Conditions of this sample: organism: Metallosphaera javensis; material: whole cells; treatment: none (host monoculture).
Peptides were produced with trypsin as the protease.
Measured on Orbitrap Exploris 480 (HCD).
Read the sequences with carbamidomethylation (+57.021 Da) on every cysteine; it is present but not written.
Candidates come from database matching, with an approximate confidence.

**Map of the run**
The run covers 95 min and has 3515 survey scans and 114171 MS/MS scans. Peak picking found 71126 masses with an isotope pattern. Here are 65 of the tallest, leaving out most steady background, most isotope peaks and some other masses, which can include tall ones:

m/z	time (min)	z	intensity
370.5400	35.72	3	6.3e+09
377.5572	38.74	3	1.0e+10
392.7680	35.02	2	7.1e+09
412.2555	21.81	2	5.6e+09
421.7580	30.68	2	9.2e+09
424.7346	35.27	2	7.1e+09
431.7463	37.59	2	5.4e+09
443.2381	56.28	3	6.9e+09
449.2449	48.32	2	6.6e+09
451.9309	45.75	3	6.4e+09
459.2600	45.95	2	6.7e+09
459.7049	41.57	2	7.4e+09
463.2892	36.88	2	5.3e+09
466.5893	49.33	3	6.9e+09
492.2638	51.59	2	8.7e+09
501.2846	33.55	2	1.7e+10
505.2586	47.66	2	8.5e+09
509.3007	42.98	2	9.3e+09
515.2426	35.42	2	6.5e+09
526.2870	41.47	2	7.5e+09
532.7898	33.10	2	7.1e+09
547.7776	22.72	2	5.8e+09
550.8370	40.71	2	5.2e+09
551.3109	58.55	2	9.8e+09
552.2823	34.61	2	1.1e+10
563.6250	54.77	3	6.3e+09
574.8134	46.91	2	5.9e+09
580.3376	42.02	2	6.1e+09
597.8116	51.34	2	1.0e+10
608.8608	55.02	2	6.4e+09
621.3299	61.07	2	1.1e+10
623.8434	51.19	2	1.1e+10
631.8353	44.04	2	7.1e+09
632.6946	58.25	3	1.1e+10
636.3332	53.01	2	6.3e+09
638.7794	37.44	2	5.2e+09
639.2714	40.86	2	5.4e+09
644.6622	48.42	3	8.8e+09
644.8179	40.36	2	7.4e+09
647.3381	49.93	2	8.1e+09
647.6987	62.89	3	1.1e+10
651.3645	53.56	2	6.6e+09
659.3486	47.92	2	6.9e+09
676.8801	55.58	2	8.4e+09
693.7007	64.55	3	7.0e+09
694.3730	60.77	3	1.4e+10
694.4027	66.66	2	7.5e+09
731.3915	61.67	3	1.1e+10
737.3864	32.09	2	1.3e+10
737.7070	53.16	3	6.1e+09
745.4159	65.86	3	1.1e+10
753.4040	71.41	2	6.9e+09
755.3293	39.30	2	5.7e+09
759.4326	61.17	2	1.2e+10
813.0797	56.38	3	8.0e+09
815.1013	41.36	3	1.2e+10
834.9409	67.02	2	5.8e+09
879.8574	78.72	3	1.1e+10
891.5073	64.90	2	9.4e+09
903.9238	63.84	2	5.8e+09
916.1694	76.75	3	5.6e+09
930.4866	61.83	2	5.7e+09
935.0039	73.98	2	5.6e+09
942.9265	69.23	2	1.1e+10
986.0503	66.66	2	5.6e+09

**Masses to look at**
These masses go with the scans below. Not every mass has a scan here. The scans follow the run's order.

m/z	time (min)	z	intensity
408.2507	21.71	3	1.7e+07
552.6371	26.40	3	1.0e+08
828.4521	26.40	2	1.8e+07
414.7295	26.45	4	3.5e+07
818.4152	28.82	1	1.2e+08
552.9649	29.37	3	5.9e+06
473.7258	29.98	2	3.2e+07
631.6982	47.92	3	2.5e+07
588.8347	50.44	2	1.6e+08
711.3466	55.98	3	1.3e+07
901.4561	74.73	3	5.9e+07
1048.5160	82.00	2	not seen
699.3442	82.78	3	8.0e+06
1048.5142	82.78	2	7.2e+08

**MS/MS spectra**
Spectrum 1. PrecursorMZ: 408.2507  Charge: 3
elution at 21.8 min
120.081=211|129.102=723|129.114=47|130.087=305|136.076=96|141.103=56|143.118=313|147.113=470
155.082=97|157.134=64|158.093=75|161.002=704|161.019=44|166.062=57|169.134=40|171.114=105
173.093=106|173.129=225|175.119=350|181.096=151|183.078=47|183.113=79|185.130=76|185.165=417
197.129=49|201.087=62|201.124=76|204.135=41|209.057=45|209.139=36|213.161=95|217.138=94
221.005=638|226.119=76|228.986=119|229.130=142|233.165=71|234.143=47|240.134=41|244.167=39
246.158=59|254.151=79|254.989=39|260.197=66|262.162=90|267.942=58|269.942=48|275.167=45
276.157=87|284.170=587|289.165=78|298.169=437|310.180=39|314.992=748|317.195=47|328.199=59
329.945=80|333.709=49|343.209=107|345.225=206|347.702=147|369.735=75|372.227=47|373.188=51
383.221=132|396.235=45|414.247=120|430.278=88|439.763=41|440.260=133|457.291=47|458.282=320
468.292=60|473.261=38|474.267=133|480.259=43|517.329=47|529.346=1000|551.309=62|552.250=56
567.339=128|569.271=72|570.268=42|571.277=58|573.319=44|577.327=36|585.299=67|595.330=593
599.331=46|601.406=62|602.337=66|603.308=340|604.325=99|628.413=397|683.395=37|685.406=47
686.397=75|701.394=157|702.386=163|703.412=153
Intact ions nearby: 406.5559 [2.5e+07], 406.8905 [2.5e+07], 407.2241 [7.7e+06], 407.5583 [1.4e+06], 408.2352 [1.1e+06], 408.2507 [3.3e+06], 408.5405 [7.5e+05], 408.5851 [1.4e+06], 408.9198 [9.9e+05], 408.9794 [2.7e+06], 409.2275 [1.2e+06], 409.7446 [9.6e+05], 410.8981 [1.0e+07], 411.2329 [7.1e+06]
Peak identities: b2-NH3++ at 120.081; a1+ at 129.114; y1-NH3+ at 158.093; y1+ at 175.119; y2-NH3+ at 229.130; y2+ at 246.158; b5-H2O++ at 289.165; b5++ at 298.169; y3-NH3+ at 328.199; y3+ at 345.225; b6++ at 347.702; b7++ at 383.221; b8++ at 439.763; b4-H2O+ at 440.260; y5+ at 529.346; a5+ at 567.339; b5+ at 595.330; y6+ at 628.413
Interpretation: RVTTHVALVAR (confident, 99%)

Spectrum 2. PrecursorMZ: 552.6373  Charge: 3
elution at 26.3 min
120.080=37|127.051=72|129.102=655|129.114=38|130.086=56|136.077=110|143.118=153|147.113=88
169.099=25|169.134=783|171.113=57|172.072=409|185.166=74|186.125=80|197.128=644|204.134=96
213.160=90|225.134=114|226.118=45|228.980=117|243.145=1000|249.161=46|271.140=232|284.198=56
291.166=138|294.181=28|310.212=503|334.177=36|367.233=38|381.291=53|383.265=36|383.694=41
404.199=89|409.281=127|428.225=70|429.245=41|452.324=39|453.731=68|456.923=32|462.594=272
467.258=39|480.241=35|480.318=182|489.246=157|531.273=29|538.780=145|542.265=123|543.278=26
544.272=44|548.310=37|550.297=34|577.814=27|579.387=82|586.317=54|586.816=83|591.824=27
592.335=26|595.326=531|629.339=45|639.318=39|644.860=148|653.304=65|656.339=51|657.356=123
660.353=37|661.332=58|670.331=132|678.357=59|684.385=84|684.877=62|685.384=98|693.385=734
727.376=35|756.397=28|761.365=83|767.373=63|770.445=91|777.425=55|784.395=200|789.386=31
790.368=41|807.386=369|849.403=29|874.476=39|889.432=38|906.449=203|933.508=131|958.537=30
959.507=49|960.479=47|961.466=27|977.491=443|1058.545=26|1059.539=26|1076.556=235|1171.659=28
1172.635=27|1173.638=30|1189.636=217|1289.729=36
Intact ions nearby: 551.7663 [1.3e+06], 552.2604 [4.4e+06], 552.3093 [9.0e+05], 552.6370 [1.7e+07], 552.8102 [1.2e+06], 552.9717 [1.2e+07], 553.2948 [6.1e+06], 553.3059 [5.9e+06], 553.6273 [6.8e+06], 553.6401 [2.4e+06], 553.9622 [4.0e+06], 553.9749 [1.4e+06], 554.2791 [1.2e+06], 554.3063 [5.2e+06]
Peak identities: y1-H2O+ at 129.102; y1-NH3+ at 130.086; internal VA-CO at 143.118; y1+ at 147.113; internal VP-CO at 169.134; internal VA at 171.113; b3+ at 172.072; internal VL-CO at 185.166; y2-H2O+ at 186.125; internal VP at 197.128; y2+ at 204.134; internal VL at 213.160; a4+ at 243.145; b4+ at 271.140; internal LVA at 284.198; y3+ at 291.166; internal PVL at 310.212; internal VLVA at 383.265; y7++ at 404.199; internal VPVL at 409.281; y4+ at 428.225; y8++ at 453.731; b6+ at 467.258; y9-H2O++ at 480.241; internal PVLVA at 480.318; y9++ at 489.246; y10++ at 538.780; y5+ at 542.265; internal PVLVAV at 579.387; y11-H2O++ at 586.317; y11-NH3++ at 586.816; y11++ at 595.326; y12++ at 644.860; y6-NH3+ at 653.304; y6+ at 670.331; y13-H2O++ at 684.385; y13-NH3++ at 684.877; y13-NH3++ isotope at 685.384; y13++ at 693.385; y7-NH3+ at 790.368; y7+ at 807.386; y8-NH3+ at 889.432; y8+ at 906.449; y9+ at 977.491; y10-H2O+ at 1058.545; y10-NH3+ at 1059.539; y10+ at 1076.556; y11+ at 1189.636
Interpretation: GGGVPVLVAVHQNHSGK (confident, 99%)

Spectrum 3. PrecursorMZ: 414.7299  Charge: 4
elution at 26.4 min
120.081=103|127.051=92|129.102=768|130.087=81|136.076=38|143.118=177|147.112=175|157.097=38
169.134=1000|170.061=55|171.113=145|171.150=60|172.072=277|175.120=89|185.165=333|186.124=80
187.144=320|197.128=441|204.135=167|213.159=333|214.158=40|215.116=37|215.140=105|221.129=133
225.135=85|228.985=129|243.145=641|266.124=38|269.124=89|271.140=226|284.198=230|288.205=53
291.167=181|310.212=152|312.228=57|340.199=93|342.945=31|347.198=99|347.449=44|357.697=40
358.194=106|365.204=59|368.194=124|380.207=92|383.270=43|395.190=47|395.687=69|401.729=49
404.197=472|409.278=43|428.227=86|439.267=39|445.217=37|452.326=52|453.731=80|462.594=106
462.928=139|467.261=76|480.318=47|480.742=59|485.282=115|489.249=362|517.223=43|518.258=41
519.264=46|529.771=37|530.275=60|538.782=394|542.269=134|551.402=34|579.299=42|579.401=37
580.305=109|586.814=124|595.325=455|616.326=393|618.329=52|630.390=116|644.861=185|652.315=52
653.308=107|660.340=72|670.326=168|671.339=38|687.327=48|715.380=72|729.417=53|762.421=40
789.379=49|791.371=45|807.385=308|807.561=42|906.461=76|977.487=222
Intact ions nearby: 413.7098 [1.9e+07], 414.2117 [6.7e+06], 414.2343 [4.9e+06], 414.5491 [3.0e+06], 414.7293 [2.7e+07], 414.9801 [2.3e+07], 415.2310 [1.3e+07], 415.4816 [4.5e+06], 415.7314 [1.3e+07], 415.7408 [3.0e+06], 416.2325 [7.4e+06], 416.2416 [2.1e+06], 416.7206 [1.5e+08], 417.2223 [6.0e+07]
Same neutral mass as scan 2, in a different charge state and at about the same time. Shared peaks include that scan's y7++, y8+, y8++, y9+, y9++, y10++, y11++ and y12++.
Peak identities: y1-H2O+ at 129.102; y1-NH3+ at 130.087; y1+ at 147.112; b3+ at 172.072; y2-H2O+ at 186.124; y2+ at 204.135; a4+ at 243.145; b4+ at 271.140; internal LVA at 284.198; y3+ at 291.167; internal PVL at 310.212; internal VLV at 312.228; a5+ at 340.199; b5+ at 368.194; y7-H2O++ at 395.190; y7-NH3++ at 395.687; y7++ at 404.197; internal VPVL at 409.278; y4+ at 428.227; a6+ at 439.267; y8-NH3++ at 445.217; y8++ at 453.731; y13+++ at 462.594; y13+++ isotope at 462.928; b6+ at 467.261; internal PVLVA at 480.318; y9-NH3++ at 480.742; y9++ at 489.249; internal HQNH at 517.223; y10-NH3++ at 530.275; y10++ at 538.782; y5+ at 542.269; y11-NH3++ at 586.814; y11++ at 595.325; y12++ at 644.861; y6-H2O+ at 652.315; y6-NH3+ at 653.308; y6+ at 670.326; y15-H2O++ at 762.421; y7-H2O+ at 789.379; y7+ at 807.385; y8+ at 906.461; y9+ at 977.487
Interpretation: GGGVPVLVAVHQNHSGK (confident, 99%)

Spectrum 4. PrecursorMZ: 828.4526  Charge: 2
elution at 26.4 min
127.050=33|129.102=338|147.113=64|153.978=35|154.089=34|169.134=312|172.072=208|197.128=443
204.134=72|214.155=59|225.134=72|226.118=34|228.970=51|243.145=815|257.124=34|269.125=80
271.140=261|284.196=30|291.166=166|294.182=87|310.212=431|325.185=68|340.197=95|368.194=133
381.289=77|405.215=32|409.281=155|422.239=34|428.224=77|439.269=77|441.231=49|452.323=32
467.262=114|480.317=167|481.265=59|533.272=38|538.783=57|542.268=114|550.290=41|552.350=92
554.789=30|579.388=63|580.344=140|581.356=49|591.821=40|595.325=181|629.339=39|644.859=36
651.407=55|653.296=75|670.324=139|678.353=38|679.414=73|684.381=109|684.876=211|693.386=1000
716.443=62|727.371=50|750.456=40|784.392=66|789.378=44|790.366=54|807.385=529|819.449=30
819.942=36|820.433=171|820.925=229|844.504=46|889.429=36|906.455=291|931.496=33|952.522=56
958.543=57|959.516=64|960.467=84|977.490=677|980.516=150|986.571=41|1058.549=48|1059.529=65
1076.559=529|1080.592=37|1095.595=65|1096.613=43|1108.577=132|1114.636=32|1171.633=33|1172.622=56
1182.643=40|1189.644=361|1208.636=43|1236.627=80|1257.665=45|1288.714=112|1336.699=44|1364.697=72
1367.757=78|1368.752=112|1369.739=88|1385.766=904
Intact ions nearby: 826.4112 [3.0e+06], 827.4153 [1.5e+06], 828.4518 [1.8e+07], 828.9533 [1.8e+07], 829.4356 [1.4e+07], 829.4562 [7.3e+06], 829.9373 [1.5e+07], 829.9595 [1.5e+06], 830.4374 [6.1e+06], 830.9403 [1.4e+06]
The same neutral mass as scan 3, at another charge and at about the same time. Shared peaks include that scan's y5+, y6+, y7+, y8+, y9+, y10++, y11++ and y12++.
Peak identities: y1-H2O+ at 129.102; y1+ at 147.113; internal VP-CO at 169.134; b3+ at 172.072; internal VP at 197.128; y2+ at 204.134; a4+ at 243.145; b4+ at 271.140; internal LVA at 284.196; y3+ at 291.166; internal PVL at 310.212; a5+ at 340.197; b5+ at 368.194; internal VPVL at 409.281; y4+ at 428.224; a6+ at 439.269; b6+ at 467.262; internal PVLVA at 480.317; y10++ at 538.783; y5+ at 542.268; a7+ at 552.350; internal PVLVAV at 579.388; b7+ at 580.344; y11++ at 595.325; y12++ at 644.859; y6-NH3+ at 653.296; y6+ at 670.324; b8+ at 679.414; y13-H2O++ at 684.381; y13-NH3++ at 684.876; y13++ at 693.386; b9+ at 750.456; y7-H2O+ at 789.378; y7-NH3+ at 790.366; y7+ at 807.385; parent-H2O++ at 819.449; parent-NH3++ at 819.942; y8-NH3+ at 889.429; y8+ at 906.455; y9-NH3+ at 960.467; y9+ at 977.490; b11+ at 986.571; y10-H2O+ at 1058.549; y10-NH3+ at 1059.529; y10+ at 1076.559; b12+ at 1114.636; y11-H2O+ at 1171.633; y11-NH3+ at 1172.622; y11+ at 1189.644; y12+ at 1288.714; y13-H2O+ at 1367.757; y13-H2O+ isotope at 1368.752; y13+ at 1385.766
Interpretation: GGGVPVLVAVHQNHSGK (confident, 99%)
Likely co-fragmented peptide: QLREEAGPVQQQFK/2 at m/z 829.44, with y2+ at 294.182; y3+ at 422.239; y5+ at 678.353; b6+ at 727.371; b7+ at 784.392; y8+ at 931.496; b9+ at 980.516; b10+ at 1108.577; b11+ at 1236.627; b12+ at 1364.697

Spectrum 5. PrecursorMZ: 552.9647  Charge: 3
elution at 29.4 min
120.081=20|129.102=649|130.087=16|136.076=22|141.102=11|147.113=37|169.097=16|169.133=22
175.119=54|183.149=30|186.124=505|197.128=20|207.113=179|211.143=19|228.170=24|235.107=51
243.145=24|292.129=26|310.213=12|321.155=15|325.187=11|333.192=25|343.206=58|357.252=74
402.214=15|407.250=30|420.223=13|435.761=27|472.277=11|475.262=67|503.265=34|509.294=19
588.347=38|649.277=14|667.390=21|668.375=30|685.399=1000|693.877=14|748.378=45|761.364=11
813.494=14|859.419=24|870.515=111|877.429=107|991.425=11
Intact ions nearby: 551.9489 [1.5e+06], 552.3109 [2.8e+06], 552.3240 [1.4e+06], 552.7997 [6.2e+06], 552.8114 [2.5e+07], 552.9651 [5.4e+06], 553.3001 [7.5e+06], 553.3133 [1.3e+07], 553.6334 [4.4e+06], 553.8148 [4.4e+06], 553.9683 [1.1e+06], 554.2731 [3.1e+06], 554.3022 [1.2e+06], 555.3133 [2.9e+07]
Peak identities: y1-H2O+ at 129.102; y1-NH3+ at 130.087; y1+ at 147.113; y2-H2O+ at 186.124; y13++ at 693.877
Interpretation: GGGVPVLVAVHQN[Deamidated]HSGK (doubtful, 20%) or GGGVPVLVAVHQ[Deamidated]NHSGK (doubtful, 15%)
The peaks do not settle the modification site.

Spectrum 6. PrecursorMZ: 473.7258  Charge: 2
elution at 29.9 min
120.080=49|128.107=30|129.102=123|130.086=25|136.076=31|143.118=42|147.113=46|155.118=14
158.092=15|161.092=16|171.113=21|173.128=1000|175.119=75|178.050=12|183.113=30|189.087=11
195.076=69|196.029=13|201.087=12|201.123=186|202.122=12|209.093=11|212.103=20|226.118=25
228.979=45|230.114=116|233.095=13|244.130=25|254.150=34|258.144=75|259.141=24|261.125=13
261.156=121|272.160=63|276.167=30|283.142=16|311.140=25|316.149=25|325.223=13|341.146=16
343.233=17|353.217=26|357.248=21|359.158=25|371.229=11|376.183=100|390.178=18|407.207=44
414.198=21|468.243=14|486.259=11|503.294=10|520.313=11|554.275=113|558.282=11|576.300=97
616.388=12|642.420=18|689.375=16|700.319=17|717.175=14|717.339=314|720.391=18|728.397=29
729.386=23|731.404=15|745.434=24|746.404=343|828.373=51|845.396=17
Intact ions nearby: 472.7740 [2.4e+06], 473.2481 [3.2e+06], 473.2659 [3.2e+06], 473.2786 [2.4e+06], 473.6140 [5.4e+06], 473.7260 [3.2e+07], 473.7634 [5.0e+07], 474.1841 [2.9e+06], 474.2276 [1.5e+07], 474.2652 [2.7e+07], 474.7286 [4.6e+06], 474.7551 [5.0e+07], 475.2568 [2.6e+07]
Peak identities: imm. F at 120.080; imm. Y at 136.076; y1-NH3+ at 158.092; y1+ at 175.119; b2-H2O+ at 212.103; b2+ at 230.114; y2-NH3+ at 259.141; y2+ at 276.167; y3-NH3+ at 390.178; y3+ at 407.207; y6-H2O++ at 414.198; y4+ at 554.275; y5-NH3+ at 700.319; y5+ at 717.339; y6-NH3+ at 828.373; y6+ at 845.396
Interpretation: TQYFMTR (confident, 99%)

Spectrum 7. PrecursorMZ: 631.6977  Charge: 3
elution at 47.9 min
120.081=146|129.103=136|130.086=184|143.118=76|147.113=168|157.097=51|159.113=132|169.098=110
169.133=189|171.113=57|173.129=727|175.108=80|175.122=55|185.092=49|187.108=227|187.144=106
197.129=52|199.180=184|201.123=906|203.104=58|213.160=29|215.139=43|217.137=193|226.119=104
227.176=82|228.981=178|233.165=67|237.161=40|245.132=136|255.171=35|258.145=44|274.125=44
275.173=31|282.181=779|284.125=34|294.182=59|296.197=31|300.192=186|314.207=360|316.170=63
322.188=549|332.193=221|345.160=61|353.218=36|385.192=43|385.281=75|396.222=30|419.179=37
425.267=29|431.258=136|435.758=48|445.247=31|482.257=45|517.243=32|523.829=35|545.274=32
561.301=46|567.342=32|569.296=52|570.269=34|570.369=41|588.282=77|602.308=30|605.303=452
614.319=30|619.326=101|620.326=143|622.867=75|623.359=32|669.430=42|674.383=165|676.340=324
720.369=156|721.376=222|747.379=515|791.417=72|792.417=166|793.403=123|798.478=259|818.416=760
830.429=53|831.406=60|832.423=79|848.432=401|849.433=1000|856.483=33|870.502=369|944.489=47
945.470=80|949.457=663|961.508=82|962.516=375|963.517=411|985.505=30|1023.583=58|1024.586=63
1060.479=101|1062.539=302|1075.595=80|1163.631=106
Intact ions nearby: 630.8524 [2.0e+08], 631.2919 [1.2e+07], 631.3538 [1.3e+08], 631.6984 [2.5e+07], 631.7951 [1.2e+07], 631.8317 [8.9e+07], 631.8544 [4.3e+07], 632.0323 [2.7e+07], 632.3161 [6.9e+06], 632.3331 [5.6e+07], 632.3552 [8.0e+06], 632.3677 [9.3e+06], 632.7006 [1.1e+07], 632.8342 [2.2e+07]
Peak identities: -
Interpretation: no peptide assigned
Seems to contain ions of: VSLLGATGMVGQK/2 at m/z 630.85, with y1+ at 147.113; b2+ at 187.108; y2+ at 275.173; b3+ at 300.192; y3+ at 332.193; y4+ at 431.258; y6+ at 619.326; y7+ at 720.369; y9+ at 848.432; y10+ at 961.508

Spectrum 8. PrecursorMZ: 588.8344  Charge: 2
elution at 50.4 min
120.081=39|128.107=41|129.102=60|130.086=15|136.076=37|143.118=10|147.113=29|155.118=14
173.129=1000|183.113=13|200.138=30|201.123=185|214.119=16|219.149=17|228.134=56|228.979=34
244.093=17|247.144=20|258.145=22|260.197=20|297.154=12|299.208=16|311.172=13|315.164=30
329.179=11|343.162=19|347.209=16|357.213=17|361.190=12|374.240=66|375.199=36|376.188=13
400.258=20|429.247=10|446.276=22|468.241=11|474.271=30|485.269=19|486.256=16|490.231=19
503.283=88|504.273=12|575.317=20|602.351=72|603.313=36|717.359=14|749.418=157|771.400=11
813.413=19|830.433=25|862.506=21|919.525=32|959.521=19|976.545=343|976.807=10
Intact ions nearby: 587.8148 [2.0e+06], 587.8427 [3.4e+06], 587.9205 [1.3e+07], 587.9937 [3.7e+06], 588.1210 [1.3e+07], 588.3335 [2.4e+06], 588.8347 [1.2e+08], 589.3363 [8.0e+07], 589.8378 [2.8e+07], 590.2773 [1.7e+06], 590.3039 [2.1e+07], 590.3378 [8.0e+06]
Peak identities: imm. F at 120.081; y1-H2O+ at 129.102; y1-NH3+ at 130.086; y1+ at 147.113; a2+ at 173.129; b2-H2O+ at 183.113; internal NL-CO at 200.138; b2+ at 201.123; internal VGG at 214.119; internal FV-CO at 219.149; internal NL at 228.134; internal EN at 244.093; internal FV at 247.144; b3+ at 258.145; y2+ at 260.197; b4-H2O+ at 297.154; b4+ at 315.164; internal VEN at 343.162; y3-NH3+ at 357.213; y3+ at 374.240; internal FVE at 376.188; y4-H2O+ at 485.269; y4-NH3+ at 486.256; internal FVEN at 490.231; y4+ at 503.283; b6+ at 575.317; y5+ at 602.351; y6+ at 749.418; y7+ at 862.506; y8+ at 919.525; y9-NH3+ at 959.521; y9+ at 976.545
Interpretation: TVGGIFVENLK (confident, 99%)

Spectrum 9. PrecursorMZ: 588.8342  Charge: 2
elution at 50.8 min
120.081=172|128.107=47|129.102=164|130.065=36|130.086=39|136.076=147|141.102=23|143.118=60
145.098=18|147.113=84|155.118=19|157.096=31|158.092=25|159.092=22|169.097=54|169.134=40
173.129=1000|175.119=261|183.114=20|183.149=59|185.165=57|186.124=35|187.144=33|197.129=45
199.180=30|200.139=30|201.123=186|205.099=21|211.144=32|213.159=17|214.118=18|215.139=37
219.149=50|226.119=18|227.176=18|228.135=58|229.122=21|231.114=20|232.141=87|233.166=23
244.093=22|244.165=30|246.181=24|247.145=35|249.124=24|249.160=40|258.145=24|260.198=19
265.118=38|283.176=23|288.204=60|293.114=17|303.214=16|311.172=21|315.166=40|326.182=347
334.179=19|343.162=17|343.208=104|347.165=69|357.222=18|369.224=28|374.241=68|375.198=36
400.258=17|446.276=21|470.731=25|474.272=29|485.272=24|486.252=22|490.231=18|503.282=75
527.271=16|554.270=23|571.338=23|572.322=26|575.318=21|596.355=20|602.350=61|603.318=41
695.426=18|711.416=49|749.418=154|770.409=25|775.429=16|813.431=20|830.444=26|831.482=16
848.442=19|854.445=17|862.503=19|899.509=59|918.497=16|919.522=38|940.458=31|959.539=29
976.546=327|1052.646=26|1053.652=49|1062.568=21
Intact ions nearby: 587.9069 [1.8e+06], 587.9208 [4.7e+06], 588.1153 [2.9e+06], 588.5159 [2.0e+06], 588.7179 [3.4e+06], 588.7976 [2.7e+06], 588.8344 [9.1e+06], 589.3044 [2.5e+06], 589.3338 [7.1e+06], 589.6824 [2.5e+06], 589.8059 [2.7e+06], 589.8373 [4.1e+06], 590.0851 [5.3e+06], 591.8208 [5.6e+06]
Same precursor as scan 8 and at about the same time. The peaks in common include scan 8's y2+, y3+, y4+, y5+, y6+, y7+, y8+ and y9+.
Peak identities: imm. F at 120.081; y1-H2O+ at 129.102; y1-NH3+ at 130.086; y1+ at 147.113; internal VG at 157.096; a2+ at 173.129; b2-H2O+ at 183.114; internal NL-CO at 200.139; b2+ at 201.123; internal VGG at 214.118; internal FV-CO at 219.149; internal NL at 228.135; internal EN at 244.093; internal FV at 247.145; b3+ at 258.145; y2+ at 260.198; b4+ at 315.166; internal VEN at 343.162; y3+ at 374.241; y4-H2O+ at 485.272; y4-NH3+ at 486.252; internal FVEN at 490.231; y4+ at 503.282; b6+ at 575.318; y5+ at 602.350; y6+ at 749.418; y7+ at 862.503; y8+ at 919.522; y9+ at 976.546
Interpretation: TVGGIFVENLK (confident, 99%)

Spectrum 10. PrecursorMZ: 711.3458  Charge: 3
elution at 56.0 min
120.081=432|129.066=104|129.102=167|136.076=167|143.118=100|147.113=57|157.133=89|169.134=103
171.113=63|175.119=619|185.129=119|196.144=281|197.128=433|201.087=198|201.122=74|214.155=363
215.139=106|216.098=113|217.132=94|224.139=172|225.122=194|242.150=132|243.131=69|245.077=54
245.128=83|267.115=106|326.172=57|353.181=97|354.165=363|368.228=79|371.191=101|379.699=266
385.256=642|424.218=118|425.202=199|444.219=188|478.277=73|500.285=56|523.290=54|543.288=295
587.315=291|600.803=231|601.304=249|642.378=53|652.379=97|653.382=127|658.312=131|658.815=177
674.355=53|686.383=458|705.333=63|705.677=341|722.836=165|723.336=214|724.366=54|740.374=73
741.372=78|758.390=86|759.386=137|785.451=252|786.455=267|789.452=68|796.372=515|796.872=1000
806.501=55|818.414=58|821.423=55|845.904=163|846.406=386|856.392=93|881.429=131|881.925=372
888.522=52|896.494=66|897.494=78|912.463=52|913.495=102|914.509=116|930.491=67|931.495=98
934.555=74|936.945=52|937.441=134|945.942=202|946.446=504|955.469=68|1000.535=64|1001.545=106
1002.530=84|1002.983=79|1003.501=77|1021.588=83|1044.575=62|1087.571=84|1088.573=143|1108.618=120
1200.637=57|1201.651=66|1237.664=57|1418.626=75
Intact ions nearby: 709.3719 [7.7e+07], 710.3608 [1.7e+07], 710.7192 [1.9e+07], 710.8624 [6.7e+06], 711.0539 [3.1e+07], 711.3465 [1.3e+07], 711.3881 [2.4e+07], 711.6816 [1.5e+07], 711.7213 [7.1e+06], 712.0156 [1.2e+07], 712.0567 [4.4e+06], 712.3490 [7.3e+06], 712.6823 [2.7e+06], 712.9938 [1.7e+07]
Peak identities: imm. F at 120.081; y1+ at 175.119; a2+ at 214.155; b2-H2O+ at 224.139; b2-NH3+ at 225.122; b2+ at 242.150; b3-H2O+ at 353.181; b3-NH3+ at 354.165; b3+ at 371.191; y7++ at 379.699; b4-H2O+ at 424.218; b4-NH3+ at 425.202; y4+ at 444.219; b5-H2O+ at 523.290; y10++ at 543.288; y11++ at 600.803; y11++ isotope at 601.304; y12++ at 658.312; y12++ isotope at 658.815; parent-NH3+++ at 705.677; y13++ at 722.836; y13++ isotope at 723.336; y7-H2O+ at 740.374; y7+ at 758.390; y14++ at 796.372; y15++ at 845.904; y8-NH3+ at 856.392; y16++ at 881.429; y17-H2O++ at 936.945; y17++ at 945.942
Interpretation: QLEAVFEDDLVDSARPGDR (confident, 99%)
Likely co-fragmented peptide: FPVDKETILSSQVVSDPLR/3 at m/z 710.72, with b2+ at 245.128; y3+ at 385.256; y4+ at 500.285; b5+ at 587.315; y6+ at 686.383; y7+ at 785.451; b8+ at 930.491; y9+ at 1000.535; y10+ at 1087.571

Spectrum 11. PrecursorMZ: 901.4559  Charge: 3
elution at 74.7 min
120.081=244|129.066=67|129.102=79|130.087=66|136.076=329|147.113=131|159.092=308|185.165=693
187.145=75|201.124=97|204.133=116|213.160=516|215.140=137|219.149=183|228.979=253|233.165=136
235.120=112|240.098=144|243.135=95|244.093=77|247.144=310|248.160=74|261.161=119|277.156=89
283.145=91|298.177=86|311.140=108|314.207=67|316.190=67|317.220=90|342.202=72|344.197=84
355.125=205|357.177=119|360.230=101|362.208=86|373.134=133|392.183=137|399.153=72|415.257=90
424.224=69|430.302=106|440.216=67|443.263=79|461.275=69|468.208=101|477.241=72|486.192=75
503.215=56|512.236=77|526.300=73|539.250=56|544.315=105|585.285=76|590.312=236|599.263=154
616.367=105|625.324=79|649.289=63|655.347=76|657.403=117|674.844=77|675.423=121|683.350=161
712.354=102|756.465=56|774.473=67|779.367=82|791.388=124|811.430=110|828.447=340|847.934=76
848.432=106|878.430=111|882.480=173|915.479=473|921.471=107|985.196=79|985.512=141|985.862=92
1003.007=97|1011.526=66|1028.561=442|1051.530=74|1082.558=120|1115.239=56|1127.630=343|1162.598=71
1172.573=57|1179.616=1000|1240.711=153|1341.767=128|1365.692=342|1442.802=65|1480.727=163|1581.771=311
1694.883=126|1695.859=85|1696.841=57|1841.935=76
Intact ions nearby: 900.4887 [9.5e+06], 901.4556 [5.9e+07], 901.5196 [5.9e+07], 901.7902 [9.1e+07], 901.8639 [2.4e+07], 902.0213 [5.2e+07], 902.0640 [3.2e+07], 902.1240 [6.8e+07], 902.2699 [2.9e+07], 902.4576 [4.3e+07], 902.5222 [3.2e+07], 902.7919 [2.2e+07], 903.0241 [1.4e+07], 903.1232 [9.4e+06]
Peak identities: imm. F at 120.081; y1-H2O+ at 129.102; y1-NH3+ at 130.087; imm. Y at 136.076; y1+ at 147.113; imm. W at 159.092; a2+ at 185.165; internal IT-CO at 187.145; b2+ at 213.160; internal IT at 215.140; internal FI-CO at 233.165; internal LE at 243.135; internal QD at 244.093; y2+ at 248.160; internal FI at 261.161; internal LY at 277.156; internal YF-CO at 283.145; internal YF at 311.140; a3+ at 314.207; b3+ at 342.202; internal FIT-H2O at 344.197; internal EQD-H2O at 355.125; internal QDL at 357.177; internal FIT at 362.208; internal EQD at 373.134; internal DLY at 392.183; internal LYF at 424.224; internal DLYF at 539.250; b5+ at 585.285; y10++ at 590.312; y5+ at 655.347; y11-NH3++ at 674.844; y11++ at 683.350; y13++ at 791.388; y14++ at 847.934; y14++ isotope at 848.432; y7+ at 882.480; y15++ at 921.471; y16++ at 1003.007; y8+ at 1011.526; y9+ at 1082.558; y10-NH3+ at 1162.598; y19-NH3++ at 1172.573; y10+ at 1179.616; y11+ at 1365.692; y12+ at 1480.727; y13+ at 1581.771; y15+ at 1841.935
Interpretation: VLEQDLYFITDWPAEARPFYTK (confident, 99%)
Likely co-fragmented peptide: VFLTTLVISPDGEIIGK/2 at m/z 901.52, with y2+ at 204.133; b2+ at 247.144; y3+ at 317.220; b3+ at 360.230; y4+ at 430.302; b4+ at 461.275; y6+ at 616.367; b7+ at 774.473; y8+ at 828.447; y9+ at 915.479; y10+ at 1028.561; y11+ at 1127.630; y12+ at 1240.711; y13+ at 1341.767; y14+ at 1442.802

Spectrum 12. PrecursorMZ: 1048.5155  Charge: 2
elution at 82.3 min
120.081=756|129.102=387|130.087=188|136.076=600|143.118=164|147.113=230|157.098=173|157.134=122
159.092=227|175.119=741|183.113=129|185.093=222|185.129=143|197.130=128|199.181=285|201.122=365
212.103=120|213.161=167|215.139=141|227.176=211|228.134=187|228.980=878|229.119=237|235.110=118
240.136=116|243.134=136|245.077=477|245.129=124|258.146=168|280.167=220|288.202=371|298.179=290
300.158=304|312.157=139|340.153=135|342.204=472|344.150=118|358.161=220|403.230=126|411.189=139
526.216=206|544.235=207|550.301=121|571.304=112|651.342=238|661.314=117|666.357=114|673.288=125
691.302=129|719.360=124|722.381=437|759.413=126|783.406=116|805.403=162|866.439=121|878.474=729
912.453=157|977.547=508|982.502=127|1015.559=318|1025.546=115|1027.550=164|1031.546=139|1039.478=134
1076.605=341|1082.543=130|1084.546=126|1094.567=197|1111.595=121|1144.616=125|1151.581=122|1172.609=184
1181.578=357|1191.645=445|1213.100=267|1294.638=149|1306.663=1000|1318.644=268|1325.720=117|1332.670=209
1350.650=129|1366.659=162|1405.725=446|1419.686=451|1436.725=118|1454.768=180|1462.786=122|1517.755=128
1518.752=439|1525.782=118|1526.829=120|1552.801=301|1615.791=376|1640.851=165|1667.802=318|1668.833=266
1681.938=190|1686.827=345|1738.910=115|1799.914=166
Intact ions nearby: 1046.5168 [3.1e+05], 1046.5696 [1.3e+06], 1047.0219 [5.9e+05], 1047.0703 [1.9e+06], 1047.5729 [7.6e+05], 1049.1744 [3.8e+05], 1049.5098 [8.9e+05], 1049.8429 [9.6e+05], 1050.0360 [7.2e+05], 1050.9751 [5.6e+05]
Peak identities: imm. F at 120.081; y1+ at 175.119; internal GVA at 228.134; b2+ at 245.077; internal DLA at 300.158; b3-H2O+ at 340.153; b3+ at 358.161; y3+ at 403.230; b4-H2O+ at 411.189; b5-H2O+ at 526.216; b5+ at 544.235; y4+ at 550.301; y5+ at 651.342; b6-H2O+ at 673.288; b6+ at 691.302; y6+ at 722.381; y8+ at 878.474; y9+ at 977.547; y10+ at 1076.605; y11+ at 1191.645; y12+ at 1306.663; y13+ at 1405.725; y14+ at 1552.801; y15+ at 1667.802
Interpretation: EDLADFVDDVVGVATFLDR (confident, 99%)

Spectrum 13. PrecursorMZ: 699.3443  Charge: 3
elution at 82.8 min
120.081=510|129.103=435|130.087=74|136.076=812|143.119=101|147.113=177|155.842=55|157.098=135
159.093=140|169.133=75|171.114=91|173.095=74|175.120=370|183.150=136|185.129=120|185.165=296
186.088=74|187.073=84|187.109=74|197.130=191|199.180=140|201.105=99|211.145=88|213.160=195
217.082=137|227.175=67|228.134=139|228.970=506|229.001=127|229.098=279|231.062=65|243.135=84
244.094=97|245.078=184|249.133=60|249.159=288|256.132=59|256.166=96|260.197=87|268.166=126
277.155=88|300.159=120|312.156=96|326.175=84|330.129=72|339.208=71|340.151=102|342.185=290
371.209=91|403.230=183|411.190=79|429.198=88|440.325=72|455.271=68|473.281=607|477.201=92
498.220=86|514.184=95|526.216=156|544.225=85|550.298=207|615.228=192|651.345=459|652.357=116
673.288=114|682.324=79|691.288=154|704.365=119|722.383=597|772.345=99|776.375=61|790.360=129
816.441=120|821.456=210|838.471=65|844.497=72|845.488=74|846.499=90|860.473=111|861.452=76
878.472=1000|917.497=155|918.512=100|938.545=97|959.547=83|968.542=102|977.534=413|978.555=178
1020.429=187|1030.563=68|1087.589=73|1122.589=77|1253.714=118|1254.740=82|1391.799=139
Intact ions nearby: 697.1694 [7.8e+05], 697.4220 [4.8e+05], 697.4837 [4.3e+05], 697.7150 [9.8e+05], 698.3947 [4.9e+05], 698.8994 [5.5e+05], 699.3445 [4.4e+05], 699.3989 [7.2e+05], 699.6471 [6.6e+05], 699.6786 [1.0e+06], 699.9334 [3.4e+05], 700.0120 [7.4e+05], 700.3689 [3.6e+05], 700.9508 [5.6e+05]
The same neutral mass as scan 12, at another charge. The peaks in common include that scan's b6+, y1+, y3+, y4+, y5+, y6+, y8+ and y9+.
Peak identities: imm. F at 120.081; y1+ at 175.120; a2+ at 217.082; internal GVA at 228.134; b2+ at 245.078; internal VVG at 256.166; y5++ at 326.175; internal VDD at 330.129; b3-H2O+ at 340.151; y3+ at 403.230; b4-H2O+ at 411.190; b4+ at 429.198; internal DFVD at 477.201; b5-H2O+ at 526.216; b5+ at 544.225; y4+ at 550.298; y5+ at 651.345; b6-H2O+ at 673.288; b6+ at 691.288; y6-H2O+ at 704.365; y6+ at 722.383; b7-H2O+ at 772.345; b7+ at 790.360; y7+ at 821.456; y8-H2O+ at 860.473; y8-NH3+ at 861.452; y8+ at 878.472; y9-H2O+ at 959.547; y9+ at 977.534; b9+ at 1020.429
Interpretation: EDLADFVDDVVGVATFLDR (confident, 99%)

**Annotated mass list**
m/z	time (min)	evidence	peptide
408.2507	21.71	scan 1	RVTTHVALVAR
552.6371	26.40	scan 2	GGGVPVLVAVHQNHSGK
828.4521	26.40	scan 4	GGGVPVLVAVHQNHSGK
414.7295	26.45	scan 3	GGGVPVLVAVHQNHSGK
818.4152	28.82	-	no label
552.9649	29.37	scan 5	GGGVPVLVAVHQN[Deamidated]HSGK (only a guess)
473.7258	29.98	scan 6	TQYFMTR
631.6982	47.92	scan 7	no label
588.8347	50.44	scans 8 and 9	TVGGIFVENLK
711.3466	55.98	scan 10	QLEAVFEDDLVDSARPGDR
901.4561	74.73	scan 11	VLEQDLYFITDWPAEARPFYTK
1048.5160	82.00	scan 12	EDLADFVDDVVGVATFLDR
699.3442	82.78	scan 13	EDLADFVDDVVGVATFLDR
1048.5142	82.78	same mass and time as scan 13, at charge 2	EDLADFVDDVVGVATFLDR